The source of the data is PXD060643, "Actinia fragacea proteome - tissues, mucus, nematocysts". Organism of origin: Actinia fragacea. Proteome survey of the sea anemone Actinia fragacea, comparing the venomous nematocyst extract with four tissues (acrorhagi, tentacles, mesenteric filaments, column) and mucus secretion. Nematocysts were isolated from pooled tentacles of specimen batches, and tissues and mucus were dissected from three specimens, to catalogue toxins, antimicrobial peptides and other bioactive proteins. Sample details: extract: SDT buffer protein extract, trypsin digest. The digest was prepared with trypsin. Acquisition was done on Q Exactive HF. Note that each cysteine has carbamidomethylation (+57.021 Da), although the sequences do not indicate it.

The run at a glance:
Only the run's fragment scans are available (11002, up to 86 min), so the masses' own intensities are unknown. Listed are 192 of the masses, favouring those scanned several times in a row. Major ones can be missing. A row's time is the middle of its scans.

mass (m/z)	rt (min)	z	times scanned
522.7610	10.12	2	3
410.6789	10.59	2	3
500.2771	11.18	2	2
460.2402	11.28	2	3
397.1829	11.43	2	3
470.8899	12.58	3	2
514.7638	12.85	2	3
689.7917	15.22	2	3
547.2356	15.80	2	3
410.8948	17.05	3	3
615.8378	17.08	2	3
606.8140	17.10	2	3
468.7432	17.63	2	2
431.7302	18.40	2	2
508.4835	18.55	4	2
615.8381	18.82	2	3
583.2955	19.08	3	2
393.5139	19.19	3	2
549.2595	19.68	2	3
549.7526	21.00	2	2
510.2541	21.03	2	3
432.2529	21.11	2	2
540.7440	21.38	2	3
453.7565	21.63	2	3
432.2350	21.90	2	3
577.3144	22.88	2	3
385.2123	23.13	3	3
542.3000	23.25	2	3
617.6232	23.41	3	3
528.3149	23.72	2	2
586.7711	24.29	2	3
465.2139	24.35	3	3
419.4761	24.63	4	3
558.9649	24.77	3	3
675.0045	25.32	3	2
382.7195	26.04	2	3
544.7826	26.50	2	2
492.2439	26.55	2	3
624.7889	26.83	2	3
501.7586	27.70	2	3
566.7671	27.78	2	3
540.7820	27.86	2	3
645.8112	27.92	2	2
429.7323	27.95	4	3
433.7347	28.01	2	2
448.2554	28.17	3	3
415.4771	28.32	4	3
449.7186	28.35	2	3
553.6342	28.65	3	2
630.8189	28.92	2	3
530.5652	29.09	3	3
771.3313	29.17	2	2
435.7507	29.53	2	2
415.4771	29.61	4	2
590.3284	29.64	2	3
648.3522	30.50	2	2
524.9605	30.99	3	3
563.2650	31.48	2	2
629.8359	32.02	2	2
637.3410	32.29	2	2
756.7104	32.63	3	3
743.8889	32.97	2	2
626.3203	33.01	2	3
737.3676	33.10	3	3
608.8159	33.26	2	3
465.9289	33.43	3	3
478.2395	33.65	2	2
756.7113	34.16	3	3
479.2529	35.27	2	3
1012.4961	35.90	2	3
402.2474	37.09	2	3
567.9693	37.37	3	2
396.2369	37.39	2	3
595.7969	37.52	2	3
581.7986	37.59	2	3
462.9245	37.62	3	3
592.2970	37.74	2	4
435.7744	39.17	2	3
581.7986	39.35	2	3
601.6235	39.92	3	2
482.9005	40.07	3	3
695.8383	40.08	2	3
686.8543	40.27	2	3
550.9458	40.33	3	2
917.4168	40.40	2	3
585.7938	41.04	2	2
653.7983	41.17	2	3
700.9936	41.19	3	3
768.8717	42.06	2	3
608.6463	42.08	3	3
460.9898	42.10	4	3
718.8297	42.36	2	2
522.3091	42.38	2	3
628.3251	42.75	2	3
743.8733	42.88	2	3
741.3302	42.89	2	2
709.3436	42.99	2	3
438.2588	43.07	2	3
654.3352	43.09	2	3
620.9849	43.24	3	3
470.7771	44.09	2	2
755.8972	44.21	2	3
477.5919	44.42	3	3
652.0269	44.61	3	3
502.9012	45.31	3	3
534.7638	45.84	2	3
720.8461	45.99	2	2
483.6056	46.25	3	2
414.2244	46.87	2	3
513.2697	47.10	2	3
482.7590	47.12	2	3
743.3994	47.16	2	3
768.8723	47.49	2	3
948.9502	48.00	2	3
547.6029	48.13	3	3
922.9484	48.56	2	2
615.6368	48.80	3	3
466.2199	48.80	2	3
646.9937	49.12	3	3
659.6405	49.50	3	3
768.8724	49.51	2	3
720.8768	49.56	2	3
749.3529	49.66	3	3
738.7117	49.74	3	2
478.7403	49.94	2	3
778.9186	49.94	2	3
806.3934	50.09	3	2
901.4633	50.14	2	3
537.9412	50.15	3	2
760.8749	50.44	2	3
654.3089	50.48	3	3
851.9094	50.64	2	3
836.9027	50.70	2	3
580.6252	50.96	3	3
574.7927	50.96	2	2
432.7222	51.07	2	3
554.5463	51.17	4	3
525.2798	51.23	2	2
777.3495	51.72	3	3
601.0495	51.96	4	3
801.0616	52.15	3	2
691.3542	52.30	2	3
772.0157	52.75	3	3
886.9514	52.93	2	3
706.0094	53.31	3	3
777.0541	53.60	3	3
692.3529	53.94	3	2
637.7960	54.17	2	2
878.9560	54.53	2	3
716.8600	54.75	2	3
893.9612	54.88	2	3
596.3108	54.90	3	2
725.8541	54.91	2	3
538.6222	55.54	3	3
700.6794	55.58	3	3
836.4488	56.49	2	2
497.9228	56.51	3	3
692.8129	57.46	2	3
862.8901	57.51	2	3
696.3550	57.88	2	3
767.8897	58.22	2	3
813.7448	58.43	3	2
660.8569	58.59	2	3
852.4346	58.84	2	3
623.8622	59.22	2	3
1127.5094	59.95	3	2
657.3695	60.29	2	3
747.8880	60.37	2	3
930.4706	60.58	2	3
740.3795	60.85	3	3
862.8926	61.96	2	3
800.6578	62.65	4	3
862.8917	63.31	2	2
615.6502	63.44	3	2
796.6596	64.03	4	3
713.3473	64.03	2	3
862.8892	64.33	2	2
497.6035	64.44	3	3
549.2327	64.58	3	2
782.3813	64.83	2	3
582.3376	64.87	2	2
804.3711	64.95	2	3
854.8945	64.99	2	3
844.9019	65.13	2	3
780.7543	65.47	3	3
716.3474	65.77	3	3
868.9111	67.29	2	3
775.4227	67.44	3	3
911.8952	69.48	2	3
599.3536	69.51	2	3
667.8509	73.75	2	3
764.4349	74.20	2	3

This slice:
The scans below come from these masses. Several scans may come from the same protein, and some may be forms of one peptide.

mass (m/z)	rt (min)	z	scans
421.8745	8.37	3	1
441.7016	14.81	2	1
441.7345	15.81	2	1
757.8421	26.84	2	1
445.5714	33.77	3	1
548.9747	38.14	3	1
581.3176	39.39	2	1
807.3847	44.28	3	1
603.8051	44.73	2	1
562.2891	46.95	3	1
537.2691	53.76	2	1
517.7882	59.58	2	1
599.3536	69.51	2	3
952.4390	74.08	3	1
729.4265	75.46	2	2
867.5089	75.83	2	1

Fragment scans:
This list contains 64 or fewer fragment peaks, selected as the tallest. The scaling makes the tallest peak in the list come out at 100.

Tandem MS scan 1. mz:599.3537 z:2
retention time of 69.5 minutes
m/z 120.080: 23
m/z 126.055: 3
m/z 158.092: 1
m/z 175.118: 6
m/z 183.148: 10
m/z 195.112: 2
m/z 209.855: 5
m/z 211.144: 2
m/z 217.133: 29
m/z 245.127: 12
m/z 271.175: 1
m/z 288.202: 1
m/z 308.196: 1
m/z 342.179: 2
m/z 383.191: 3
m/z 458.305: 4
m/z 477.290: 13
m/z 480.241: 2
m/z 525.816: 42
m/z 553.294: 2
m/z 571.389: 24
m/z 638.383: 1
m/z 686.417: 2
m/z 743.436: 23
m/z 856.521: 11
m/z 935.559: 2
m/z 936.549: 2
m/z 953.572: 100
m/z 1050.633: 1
Peak annotations: 175.118 [y1 +R]; 288.202 [y2 +L]; 458.305 [y4 +GI]; 571.389 [y5 +L]; 686.417 [y6 +D]; 743.436 [y7 +G]; 856.521 [y8 +I]; 953.572 [y9 +P]; 477.290 [y9++]; 1050.633 [y10 +P]; 525.816 [y10++]; 245.127 [b2 +FP]; 342.179 [b3 +P]; 158.092 [y1-NH3]; 271.175 [y2-NH3]; 935.559 [y9-H2O]; 936.549 [y9-NH3]; 217.133 [a2]; 183.148 [int(PI-CO)]; 195.112 [int(PP)]; 211.144 [int(PI)]; 308.196 [int(PPI)]; 383.191 [int(PIGD)]; 480.241 [int(PPIGD)]; 553.294 [int(PIGDLG)]; 120.080 [F immonium]
Assignment: FPPIGDLGILR (prob. 0.99)

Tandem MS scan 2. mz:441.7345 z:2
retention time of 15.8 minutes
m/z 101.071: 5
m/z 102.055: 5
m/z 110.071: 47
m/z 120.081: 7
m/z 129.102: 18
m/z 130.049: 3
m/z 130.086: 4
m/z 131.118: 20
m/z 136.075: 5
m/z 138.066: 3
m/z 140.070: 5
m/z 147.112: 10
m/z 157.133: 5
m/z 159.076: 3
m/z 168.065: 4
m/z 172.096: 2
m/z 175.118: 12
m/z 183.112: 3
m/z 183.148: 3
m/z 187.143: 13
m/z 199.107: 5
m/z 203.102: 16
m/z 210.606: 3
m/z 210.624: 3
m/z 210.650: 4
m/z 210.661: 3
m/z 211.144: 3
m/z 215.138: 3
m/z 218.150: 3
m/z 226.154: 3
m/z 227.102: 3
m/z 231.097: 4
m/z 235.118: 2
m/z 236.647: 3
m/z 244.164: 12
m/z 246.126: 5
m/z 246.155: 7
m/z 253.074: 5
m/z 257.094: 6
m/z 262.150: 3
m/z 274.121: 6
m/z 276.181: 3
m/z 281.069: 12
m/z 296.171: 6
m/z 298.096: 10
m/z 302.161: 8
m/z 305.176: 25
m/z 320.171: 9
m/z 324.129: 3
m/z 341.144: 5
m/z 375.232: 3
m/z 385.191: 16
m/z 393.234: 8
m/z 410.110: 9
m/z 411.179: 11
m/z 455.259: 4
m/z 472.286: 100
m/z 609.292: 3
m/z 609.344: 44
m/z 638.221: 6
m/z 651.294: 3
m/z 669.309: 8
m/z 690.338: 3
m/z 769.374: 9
Peak annotations: 175.118 [y1 +R]; 262.150 [y2 +S]; 375.232 [y3 +L]; 472.286 [y4 +P]; 236.647 [y4++]; 609.344 [y5 +H]; 305.176 [y5++]; 769.374 [y6 +C]; 385.191 [y6++]; 274.121 [b2 +LC]; 411.179 [b3 +H]; 455.259 [y4-NH3]; 296.171 [y5-H2O++]; 690.338 [b6-H2O]; 246.126 [a2]; 183.148 [int(PL-CO)]; 211.144 [int(PL)]; 235.118 [int(HP)]; 298.096 [int(CH)]; 110.071 [H immonium]
Assignment: LCHPLSR (prob. 0.65) or LCHPISR (prob. 0.35)
The I/L forms fit the peaks equally well.

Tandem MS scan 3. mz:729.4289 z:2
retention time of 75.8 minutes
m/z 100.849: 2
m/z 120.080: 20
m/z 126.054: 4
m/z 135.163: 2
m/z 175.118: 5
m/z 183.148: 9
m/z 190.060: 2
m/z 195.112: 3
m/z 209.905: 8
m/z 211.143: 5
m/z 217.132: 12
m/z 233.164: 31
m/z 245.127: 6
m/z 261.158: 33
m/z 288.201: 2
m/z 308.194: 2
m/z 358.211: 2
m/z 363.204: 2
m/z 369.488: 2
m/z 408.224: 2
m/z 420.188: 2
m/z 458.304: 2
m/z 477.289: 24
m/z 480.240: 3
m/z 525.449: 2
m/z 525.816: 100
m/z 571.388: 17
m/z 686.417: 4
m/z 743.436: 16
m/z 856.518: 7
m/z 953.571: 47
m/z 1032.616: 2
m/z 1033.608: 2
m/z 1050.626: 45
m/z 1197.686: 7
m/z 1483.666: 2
Relative to scan 1, the neutral mass is about 260.15 Da heavier. The peaks in common include that scan's y5, y6, y7, y8, y9, y9++, y10 and y10++.
Peak annotations: 175.118 [y1 +R]; 288.201 [y2 +L]; 458.304 [y4 +GI]; 571.388 [y5 +L]; 686.417 [y6 +D]; 743.436 [y7 +G]; 856.518 [y8 +I]; 953.571 [y9 +P]; 477.289 [y9++]; 1050.626 [y10 +P]; 525.816 [y10++]; 1197.686 [y11 +F]; 261.158 [b2 +IF]; 408.224 [b3 +F]; 1032.616 [y10-H2O]; 233.164 [a2]; 183.148 [int(PI-CO)]; 195.112 [int(PP)]; 211.143 [int(PI)]; 217.132 [int(FP-CO)]; 245.127 [int(FP)]; 308.194 [int(PPI)]; 480.240 [int(PPIGD)]; 120.080 [F immonium]
Assignment: IFFPPIGDLGILR (prob. 0.99)

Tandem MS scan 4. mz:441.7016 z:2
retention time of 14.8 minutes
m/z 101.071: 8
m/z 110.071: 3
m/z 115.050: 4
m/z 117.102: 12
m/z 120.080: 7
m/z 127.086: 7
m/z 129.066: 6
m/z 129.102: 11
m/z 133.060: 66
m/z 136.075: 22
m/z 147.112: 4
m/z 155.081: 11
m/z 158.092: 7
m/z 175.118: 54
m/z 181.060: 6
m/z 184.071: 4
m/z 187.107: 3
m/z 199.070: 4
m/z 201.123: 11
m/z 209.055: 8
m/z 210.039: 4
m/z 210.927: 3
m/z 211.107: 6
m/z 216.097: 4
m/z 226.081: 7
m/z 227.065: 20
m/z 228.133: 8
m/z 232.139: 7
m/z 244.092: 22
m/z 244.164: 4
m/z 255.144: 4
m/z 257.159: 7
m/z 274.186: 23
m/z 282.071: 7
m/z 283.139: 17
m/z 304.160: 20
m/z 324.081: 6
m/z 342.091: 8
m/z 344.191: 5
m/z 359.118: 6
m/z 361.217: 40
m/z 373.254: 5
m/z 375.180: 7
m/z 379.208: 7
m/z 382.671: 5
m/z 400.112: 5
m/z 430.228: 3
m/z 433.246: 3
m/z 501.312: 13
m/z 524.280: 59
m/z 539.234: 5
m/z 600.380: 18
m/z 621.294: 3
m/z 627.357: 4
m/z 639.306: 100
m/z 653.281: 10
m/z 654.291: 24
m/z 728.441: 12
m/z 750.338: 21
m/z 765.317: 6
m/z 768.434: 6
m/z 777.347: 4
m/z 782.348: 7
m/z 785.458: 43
Peak annotations: 175.118 [y1 +R]; 274.186 [y2 +V]; 361.217 [y3 +S]; 524.280 [y4 +Y]; 639.306 [y5 +D]; 244.092 [b2 +DQ]; 359.118 [b3 +D]; 158.092 [y1-NH3]; 257.159 [y2-NH3]; 344.191 [y3-NH3]; 621.294 [y5-H2O]; 750.338 [y6-NH3]; 375.180 [y6-H2O++]; 226.081 [b2-H2O]; 227.065 [b2-NH3]; 342.091 [b3-NH3]; 216.097 [a2]; 187.107 [int(SV)]; 101.071 [Q immonium]; 136.075 [Y immonium]
Assignment: DQDYSVR (prob. 0.95)

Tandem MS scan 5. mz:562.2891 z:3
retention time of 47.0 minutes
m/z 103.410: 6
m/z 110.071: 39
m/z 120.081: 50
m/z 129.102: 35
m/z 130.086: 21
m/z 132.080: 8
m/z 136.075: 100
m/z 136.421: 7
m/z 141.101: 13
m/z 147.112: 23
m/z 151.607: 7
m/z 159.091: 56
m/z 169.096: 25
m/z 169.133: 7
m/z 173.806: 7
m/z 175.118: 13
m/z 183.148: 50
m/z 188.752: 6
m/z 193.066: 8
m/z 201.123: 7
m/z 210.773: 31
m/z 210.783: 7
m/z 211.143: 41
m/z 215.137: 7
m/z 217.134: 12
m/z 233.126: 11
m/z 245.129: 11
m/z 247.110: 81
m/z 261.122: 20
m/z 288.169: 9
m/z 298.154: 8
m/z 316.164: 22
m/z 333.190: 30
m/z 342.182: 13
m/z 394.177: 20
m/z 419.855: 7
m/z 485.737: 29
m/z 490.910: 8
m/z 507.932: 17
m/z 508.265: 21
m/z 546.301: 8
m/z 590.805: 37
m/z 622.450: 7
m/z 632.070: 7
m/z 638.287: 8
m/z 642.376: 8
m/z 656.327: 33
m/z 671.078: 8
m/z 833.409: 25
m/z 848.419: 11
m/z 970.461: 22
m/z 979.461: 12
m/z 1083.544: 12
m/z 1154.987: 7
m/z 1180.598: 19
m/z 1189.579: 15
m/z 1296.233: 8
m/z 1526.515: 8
Peak annotations: 147.112 [y1 +K]; 333.190 [y2 +W]; 833.409 [y8]; 970.461 [y9 +H]; 485.737 [y9++]; 1083.544 [y10 +I]; 1180.598 [y11 +P]; 590.805 [y11++]; 656.327 [y12++ +M]; 507.932 [y14+++ +PI]; 261.122 [b2 +YP]; 129.102 [y1-H2O]; 130.086 [y1-NH3]; 316.164 [y2-NH3]; 233.126 [a2]; 183.148 [int(PI-CO)]; 211.143 [int(PI)]; 217.134 [int(IM-CO)]; 245.129 [int(IM)]; 342.182 [int(PIM)]; 110.071 [H immonium]; 136.075 [Y immonium]; 159.091 [W immonium]; 508.265 [y14+++ M+1]
Assignment: YPIMPIHGEGSAVWK (prob. 0.99)

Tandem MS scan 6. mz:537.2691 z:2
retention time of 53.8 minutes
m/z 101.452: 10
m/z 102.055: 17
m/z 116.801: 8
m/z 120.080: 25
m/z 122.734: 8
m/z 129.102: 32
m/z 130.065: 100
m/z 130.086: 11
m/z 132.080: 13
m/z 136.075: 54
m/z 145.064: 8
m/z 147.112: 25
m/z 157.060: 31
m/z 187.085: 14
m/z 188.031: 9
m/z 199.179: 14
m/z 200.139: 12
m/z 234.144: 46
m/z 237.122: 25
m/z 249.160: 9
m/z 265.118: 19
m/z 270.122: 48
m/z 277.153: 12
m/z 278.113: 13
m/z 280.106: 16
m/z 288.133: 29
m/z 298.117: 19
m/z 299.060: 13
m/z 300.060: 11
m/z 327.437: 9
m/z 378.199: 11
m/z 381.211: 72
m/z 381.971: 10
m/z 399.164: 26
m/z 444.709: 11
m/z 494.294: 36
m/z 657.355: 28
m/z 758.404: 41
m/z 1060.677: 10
Peak annotations: 147.112 [y1 +K]; 234.144 [y2 +S]; 381.211 [y3 +F]; 494.294 [y4 +I]; 657.355 [y5 +Y]; 758.404 [y6 +T]; 129.102 [y1-H2O]; 130.086 [y1-NH3]; 298.117 [b2-H2O]; 399.164 [b3-H2O]; 102.055 [a1]; 288.133 [a2]; 237.122 [int(TY-CO)]; 249.160 [int(YI-CO)]; 265.118 [int(TY)]; 277.153 [int(YI)]; 378.199 [int(TYI)]; 120.080 [F immonium]; 136.075 [Y immonium]
Assignment: EWTYIFSK (prob. 0.99)

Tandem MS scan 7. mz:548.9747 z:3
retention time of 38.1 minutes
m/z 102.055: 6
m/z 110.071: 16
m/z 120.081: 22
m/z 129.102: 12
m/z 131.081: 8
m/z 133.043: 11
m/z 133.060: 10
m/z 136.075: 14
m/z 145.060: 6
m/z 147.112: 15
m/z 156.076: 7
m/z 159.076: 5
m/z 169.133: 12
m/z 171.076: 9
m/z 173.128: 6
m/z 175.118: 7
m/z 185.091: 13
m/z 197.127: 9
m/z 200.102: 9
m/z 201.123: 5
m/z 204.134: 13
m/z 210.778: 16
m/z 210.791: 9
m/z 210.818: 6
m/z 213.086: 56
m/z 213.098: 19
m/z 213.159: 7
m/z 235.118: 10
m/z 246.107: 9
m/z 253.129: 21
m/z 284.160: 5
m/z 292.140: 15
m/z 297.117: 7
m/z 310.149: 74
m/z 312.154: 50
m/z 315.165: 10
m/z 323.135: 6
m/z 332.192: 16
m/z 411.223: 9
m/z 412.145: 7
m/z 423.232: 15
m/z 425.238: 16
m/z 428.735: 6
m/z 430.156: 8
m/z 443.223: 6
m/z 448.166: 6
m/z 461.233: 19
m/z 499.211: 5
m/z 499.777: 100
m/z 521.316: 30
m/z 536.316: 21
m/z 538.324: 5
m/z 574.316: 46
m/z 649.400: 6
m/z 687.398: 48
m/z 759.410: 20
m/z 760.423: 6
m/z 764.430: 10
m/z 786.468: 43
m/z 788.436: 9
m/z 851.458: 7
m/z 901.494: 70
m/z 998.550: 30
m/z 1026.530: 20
Peak annotations: nothing assigned
Assignment: unknown

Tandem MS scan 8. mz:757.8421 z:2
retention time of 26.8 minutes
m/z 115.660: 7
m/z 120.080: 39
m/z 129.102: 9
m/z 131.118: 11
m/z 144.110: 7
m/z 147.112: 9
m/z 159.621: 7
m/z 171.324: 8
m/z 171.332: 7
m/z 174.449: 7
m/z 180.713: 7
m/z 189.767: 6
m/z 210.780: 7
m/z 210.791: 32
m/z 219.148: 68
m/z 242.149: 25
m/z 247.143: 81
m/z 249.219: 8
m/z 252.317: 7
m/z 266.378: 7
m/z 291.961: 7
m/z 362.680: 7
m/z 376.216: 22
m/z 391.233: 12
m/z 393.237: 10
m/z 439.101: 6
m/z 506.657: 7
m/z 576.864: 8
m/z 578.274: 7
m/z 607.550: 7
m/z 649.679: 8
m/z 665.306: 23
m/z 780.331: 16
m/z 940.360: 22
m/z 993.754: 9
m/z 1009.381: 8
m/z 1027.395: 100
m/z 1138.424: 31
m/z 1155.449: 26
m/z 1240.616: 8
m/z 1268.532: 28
Peak annotations: 147.112 [y1 +K]; 376.216 [y4 +TGA]; 578.274 [y6 +SD]; 665.306 [y7 +S]; 780.331 [y8 +D]; 940.360 [y9 +C]; 1027.395 [y10 +S]; 1155.449 [y11 +Q]; 1268.532 [y12 +I]; 247.143 [b2 +FV]; 129.102 [y1-H2O]; 1009.381 [y10-H2O]; 1138.424 [y11-NH3]; 219.148 [a2]; 242.149 [int(IQ)]; 120.080 [F immonium]
Assignment: FVIQSCDSSDTGAK (prob. 0.99)

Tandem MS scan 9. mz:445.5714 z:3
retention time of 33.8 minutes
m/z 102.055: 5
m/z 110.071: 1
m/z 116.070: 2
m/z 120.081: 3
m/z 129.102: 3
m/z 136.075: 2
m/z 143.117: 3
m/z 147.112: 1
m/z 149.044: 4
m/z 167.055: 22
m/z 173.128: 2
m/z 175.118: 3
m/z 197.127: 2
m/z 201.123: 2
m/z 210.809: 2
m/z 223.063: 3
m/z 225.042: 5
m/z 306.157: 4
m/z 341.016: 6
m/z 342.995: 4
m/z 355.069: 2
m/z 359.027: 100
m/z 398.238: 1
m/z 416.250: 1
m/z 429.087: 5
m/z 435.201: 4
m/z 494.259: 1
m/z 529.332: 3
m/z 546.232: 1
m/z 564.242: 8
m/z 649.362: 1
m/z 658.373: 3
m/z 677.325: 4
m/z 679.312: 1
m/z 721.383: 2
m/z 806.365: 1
Peak annotations: 175.118 [y1 +R]; 306.157 [y2 +M]; 435.201 [y3 +E]; 564.242 [y4 +E]; 677.325 [y5 +I]; 806.365 [y6 +E]; 416.250 [b4]; 529.332 [b5 +L]; 658.373 [b6 +E]; 546.232 [y4-H2O]; 398.238 [b4-H2O]; 102.055 [E immonium]
Assignment: KTVSLEIEEMR (prob. 0.99)

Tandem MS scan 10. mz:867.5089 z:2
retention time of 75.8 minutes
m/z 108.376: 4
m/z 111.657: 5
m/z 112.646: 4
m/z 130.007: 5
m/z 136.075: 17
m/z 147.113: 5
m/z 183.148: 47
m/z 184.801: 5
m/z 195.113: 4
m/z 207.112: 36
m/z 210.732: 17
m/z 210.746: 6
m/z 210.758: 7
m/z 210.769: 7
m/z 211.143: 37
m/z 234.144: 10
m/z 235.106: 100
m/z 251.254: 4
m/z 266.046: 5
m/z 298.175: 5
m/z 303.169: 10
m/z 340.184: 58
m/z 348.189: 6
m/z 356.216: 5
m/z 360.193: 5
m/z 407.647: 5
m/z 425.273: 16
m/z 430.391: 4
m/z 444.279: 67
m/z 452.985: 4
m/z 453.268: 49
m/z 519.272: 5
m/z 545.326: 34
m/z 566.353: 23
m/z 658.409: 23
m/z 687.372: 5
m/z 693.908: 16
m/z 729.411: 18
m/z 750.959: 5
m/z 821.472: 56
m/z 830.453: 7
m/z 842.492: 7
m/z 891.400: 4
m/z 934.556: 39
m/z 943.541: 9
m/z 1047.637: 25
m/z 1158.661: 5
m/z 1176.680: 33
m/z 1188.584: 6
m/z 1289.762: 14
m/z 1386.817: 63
Peak annotations: 147.113 [y1 +K]; 234.144 [y2 +S]; 444.279 [y4 +PL]; 545.326 [y5 +T]; 658.409 [y6 +L]; 821.472 [y7 +Y]; 934.556 [y8 +I]; 1047.637 [y9 +I]; 1176.680 [y10 +E]; 1289.762 [y11 +L]; 1386.817 [y12 +P]; 693.908 [y12++]; 235.106 [b2 +YA]; 348.189 [b3 +I]; 687.372 [b6 +PLE]; 1158.661 [y10-H2O]; 207.112 [a2]; 183.148 [int(IP-CO)]; 211.143 [int(IP)]; 298.175 [int(PLS)]; 340.184 [int(PLE)]; 356.216 [int(LEI)]; 425.273 [int(LTPL)]; 453.268 [int(IPLE)]; 566.353 [int(PLEII)]; 729.411 [int(PLEIIY)]; 136.075 [Y immonium]
Assignment: YAIPLEIIYLTPLSK (prob. 0.99)

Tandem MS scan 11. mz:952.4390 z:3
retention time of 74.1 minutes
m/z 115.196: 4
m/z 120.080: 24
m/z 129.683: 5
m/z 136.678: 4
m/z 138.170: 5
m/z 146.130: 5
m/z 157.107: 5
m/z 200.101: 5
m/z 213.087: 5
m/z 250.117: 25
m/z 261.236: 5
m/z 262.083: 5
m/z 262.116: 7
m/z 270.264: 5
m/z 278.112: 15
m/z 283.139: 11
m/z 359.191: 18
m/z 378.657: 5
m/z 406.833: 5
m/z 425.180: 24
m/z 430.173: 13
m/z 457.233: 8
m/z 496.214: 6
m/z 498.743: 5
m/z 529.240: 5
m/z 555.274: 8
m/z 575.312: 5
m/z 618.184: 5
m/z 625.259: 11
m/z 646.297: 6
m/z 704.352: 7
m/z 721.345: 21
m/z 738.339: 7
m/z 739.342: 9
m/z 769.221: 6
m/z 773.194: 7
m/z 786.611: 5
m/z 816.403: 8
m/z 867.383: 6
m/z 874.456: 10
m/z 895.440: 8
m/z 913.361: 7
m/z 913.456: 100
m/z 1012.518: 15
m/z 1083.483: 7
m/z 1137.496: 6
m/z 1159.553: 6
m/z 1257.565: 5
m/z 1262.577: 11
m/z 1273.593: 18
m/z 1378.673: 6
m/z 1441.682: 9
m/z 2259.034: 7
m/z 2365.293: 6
Peak annotations: 359.191 [y3 +PDK]; 646.297 [y6 +EAS]; 816.403 [y8 +GI]; 913.456 [y9 +P]; 457.233 [y9++]; 1012.518 [y10 +V]; 1159.553 [y11 +M(ox)]; 1273.593 [y12 +N]; 1441.682 [y14 +PA]; 721.345 [y14++]; 278.112 [b2 +NY]; 425.180 [b3 +F]; 496.214 [b4 +A]; 625.259 [b5 +E]; 738.339 [b6 +I]; 867.383 [b7 +E]; 895.440 [y9-H2O]; 250.117 [a2]; 262.083 [int(NM(ox))]; 262.116 [int(FN)]; 283.139 [int(NPA)]; 430.173 [int(PANM(ox))]; 529.240 [int(PANM(ox)V)]; 555.274 [int(PGIEAS)]; 120.080 [F immonium]
Assignment: NYFAEIEQSAFNPANM(ox)VPGIEASPDK (prob. 0.90)

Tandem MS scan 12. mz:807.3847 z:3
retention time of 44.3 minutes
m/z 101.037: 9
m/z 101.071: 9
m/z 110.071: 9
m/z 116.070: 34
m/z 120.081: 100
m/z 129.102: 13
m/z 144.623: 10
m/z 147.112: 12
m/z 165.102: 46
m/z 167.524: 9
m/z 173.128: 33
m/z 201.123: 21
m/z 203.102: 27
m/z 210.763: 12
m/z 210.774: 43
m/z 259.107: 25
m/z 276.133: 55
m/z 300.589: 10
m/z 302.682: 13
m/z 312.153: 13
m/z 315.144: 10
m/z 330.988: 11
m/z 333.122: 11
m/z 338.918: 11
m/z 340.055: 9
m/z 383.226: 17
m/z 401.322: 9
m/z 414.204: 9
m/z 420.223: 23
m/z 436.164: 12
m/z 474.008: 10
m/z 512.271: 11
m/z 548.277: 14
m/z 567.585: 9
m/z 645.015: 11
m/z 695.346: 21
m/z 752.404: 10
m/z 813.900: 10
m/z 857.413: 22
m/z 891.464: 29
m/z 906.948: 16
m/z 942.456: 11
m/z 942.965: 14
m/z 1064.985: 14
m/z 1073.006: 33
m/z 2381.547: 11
Peak annotations: 147.112 [y1 +K]; 420.223 [y3 +WS]; 548.277 [y4 +Q]; 695.346 [y5 +F]; 891.464 [y7 +PV]; 813.900 [y14++]; 857.413 [y15++ +S]; 906.948 [y16++ +V]; 942.456 [y17++ +A]; 1073.006 [y19++ +CT]; 276.133 [b2 +FQ]; 436.164 [b3 +C]; 129.102 [y1-H2O]; 259.107 [b2-NH3]; 315.144 [int(QW)]; 333.122 [int(CTA)]; 101.071 [Q immonium]; 110.071 [H immonium]; 120.081 [F immonium]; 942.965 [y17++ M+1]
Assignment: FQCTAVSGPTHSQQPVFQWSK (prob. 0.99)

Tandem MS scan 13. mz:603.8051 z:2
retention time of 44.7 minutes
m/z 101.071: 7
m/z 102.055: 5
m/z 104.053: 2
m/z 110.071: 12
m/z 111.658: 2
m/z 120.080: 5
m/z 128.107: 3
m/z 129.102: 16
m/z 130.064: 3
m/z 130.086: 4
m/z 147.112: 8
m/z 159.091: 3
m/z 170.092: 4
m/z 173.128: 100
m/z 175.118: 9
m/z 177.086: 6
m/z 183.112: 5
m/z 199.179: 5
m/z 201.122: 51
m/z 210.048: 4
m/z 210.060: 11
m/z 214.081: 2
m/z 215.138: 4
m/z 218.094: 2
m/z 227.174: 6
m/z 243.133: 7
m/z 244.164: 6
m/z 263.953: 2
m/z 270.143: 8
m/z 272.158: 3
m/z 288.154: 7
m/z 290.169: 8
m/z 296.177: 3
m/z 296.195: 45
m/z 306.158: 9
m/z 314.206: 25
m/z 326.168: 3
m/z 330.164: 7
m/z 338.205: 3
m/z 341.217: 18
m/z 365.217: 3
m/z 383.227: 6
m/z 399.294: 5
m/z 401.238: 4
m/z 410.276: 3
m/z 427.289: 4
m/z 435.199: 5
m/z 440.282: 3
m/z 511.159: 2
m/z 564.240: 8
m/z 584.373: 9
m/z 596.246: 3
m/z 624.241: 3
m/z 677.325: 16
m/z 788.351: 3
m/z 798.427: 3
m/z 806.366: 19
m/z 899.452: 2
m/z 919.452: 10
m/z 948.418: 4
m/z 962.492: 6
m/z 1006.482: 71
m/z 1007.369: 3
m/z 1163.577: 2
Relative to scan 9, the neutral mass is about 128.10 Da lighter. Shared peaks include scan 9's y1, y2, y3, y4, y5 and y6. Moved by the same mass: scan 9's b4 to 288.154 (b3 here), b5 to 401.238 (b4 here).
Peak annotations: 175.118 [y1 +R]; 306.158 [y2 +M]; 435.199 [y3 +E]; 564.240 [y4 +E]; 677.325 [y5 +I]; 806.366 [y6 +E]; 919.452 [y7 +L]; 1006.482 [y8 +S]; 201.122 [b2 +TV]; 288.154 [b3 +S]; 401.238 [b4 +L]; 330.164 [y5-H2O++]; 788.351 [y6-H2O]; 183.112 [b2-H2O]; 270.143 [b3-H2O]; 383.227 [b4-H2O]; 173.128 [a2]; 215.138 [int(LE-CO)]; 243.133 [int(LE)]; 102.055 [E immonium]; 104.053 [M immonium]
Assignment: TVSLEIEEMR (prob. 0.99)

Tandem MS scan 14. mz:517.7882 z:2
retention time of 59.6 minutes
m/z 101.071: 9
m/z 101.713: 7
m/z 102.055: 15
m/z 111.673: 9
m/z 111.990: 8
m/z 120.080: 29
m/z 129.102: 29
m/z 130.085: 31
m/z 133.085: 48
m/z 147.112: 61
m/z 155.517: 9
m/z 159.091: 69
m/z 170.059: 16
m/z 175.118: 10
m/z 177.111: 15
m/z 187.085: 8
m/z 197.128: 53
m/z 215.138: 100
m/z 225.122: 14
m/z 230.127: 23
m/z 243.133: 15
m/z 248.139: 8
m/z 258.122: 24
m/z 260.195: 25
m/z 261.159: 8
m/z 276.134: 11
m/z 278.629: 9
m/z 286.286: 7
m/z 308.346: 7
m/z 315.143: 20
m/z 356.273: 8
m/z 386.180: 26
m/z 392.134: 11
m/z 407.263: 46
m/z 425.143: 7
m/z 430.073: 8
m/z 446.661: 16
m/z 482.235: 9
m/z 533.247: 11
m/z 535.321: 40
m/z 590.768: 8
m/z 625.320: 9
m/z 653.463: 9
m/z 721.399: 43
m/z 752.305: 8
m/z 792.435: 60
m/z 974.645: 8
Peak annotations: nothing assigned
Assignment: unidentified

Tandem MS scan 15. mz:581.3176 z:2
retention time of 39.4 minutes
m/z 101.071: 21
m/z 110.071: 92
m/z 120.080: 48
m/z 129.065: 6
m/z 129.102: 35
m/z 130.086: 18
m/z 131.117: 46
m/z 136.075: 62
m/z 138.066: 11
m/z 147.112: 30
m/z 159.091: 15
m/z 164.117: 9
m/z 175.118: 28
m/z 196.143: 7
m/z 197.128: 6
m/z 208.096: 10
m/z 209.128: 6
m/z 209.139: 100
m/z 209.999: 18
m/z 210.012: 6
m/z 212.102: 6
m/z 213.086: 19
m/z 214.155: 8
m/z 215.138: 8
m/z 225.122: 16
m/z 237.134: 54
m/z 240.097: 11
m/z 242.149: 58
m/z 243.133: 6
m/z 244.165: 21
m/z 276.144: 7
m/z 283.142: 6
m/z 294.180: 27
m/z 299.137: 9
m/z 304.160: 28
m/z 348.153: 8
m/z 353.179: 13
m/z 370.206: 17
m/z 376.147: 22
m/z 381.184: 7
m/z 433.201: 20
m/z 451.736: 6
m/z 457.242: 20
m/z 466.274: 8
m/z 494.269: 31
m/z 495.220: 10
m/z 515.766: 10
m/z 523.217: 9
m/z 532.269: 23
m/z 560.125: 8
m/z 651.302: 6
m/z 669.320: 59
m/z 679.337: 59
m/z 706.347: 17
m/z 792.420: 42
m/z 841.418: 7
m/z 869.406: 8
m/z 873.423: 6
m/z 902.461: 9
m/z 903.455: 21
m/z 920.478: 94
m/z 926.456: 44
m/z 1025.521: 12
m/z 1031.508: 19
Peak annotations: 175.118 [y1 +R]; 304.160 [y2 +E]; 433.201 [y3 +E]; 532.269 [y4 +V]; 679.337 [y5 +F]; 792.420 [y6 +L]; 920.478 [y7 +Q]; 242.149 [b2 +LQ]; 370.206 [b3 +Q]; 902.461 [y7-H2O]; 903.455 [y7-NH3]; 451.736 [y7-H2O++]; 1031.508 [y8-NH3]; 515.766 [y8-H2O++]; 225.122 [b2-NH3]; 353.179 [b3-NH3]; 214.155 [a2]; 101.071 [Q immonium]; 120.080 [F immonium]
Assignment: LQQLFVEER (prob. 0.99)

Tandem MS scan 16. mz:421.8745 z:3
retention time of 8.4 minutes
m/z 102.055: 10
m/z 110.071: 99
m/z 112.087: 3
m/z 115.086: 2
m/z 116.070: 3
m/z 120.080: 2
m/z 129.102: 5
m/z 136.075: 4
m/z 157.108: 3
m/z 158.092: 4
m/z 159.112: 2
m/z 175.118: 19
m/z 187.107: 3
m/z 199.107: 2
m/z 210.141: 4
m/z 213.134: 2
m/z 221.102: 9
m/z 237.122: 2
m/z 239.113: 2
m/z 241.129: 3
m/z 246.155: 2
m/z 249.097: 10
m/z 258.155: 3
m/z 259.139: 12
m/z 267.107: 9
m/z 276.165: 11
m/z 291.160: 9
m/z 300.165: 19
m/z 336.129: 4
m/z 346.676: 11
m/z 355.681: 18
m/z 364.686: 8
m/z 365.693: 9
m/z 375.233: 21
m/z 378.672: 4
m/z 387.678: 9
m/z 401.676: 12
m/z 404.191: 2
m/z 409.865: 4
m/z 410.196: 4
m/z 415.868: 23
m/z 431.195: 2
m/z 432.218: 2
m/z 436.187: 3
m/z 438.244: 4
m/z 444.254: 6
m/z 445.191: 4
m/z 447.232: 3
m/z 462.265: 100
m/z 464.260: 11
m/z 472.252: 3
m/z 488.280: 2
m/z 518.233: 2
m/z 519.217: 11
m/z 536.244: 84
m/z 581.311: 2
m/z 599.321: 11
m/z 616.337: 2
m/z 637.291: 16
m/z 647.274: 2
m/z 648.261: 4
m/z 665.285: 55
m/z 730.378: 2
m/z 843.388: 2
Peak annotations: 175.118 [y1 +R]; 276.165 [y2 +T]; 375.233 [y3 +V]; 462.265 [y4 +S]; 599.321 [y5 +H]; 300.165 [y5++]; 364.686 [y6++ +E]; 843.388 [y7 +D]; 258.155 [b2 +RT]; 536.244 [b4 +YD]; 665.285 [b5 +E]; 401.676 [b6++ +H]; 445.191 [b7++ +S]; 157.108 [y1-H2O]; 158.092 [y1-NH3]; 259.139 [y2-NH3]; 444.254 [y4-H2O]; 581.311 [y5-H2O]; 291.160 [y5-H2O++]; 355.681 [y6-H2O++]; 241.129 [b2-NH3]; 404.191 [b3-NH3]; 518.233 [b4-H2O]; 519.217 [b4-NH3]; 647.274 [b5-H2O]; 648.261 [b5-NH3]; 436.187 [b7-H2O++]; 637.291 [a5]; 415.868 [p-H2O+++]; 159.112 [int(SV-CO)]; 187.107 [int(SV)]; 239.113 [int(EH-CO)]; 249.097 [int(EH-H2O)]; 267.107 [int(EH)]; 102.055 [E immonium]; 110.071 [H immonium]; 112.087 [R-NH3 immonium]; 136.075 [Y immonium]
Assignment: RTYDEHSVTR (prob. 0.99)

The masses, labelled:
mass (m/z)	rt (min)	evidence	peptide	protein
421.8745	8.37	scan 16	RTYDEHSVTR	Uncharacterized protein LOC116306312 (A0A6P8J3P4)
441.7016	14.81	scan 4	DQDYSVR	Uncharacterized protein LOC116306312 (A0A6P8J3P4)
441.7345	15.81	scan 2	LCHPLSR (I or L uncertain)	Uncharacterized protein LOC116306312 (A0A6P8J3P4)
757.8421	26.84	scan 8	FVIQSCDSSDTGAK	Uncharacterized protein LOC116306312 (A0A6P8J3P4)
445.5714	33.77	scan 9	KTVSLEIEEMR	Uncharacterized protein LOC116306312 (A0A6P8J3P4)
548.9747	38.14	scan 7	no label	-
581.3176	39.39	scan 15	LQQLFVEER	Uncharacterized protein LOC116306312 (A0A6P8J3P4)
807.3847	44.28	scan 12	FQCTAVSGPTHSQQPVFQWSK	Nck-associated protein 1 homolog isoform X2 (A0A6P8I037)
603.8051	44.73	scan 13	TVSLEIEEMR	Uncharacterized protein LOC116306312 (A0A6P8J3P4)
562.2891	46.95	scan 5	YPIMPIHGEGSAVWK	Uncharacterized protein LOC116306312 (A0A6P8J3P4)
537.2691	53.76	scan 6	EWTYIFSK	Nck-associated protein 1 homolog isoform X2 (A0A6P8I037)
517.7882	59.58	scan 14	no label	-
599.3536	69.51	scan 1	FPPIGDLGILR	Uncharacterized protein LOC116306312 (A0A6P8J3P4)
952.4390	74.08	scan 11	NYFAEIEQSAFNPANM(ox)VPGIEASPDK	Catalase (A0A6P8IFP3)
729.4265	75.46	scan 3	IFFPPIGDLGILR	Uncharacterized protein LOC116306312 (A0A6P8J3P4)
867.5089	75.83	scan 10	YAIPLEIIYLTPLSK	Uncharacterized protein LOC116306312 (A0A6P8J3P4)

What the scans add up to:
- Scans 1, 2, 3, 4, 5, 8, 9, 10, 13, 15 and 16: 11 peptides of Uncharacterized protein LOC116306312 (LOC116306312, A0A6P8J3P4, Actinia tenebrosa). These scans cover residues 63-71, 169-179, 187-193, 282-288, 309-318, 449-463, 550-562, 565-579 and 676-689 of its 705 residues.
- Scans 6 and 12: 2 peptides of Nck-associated protein 1 homolog isoform X2 (LOC116294716, A0A6P8I037, Actinia tenebrosa). These scans cover residues 1210-1217 and 1391-1411 of its 1436 residues.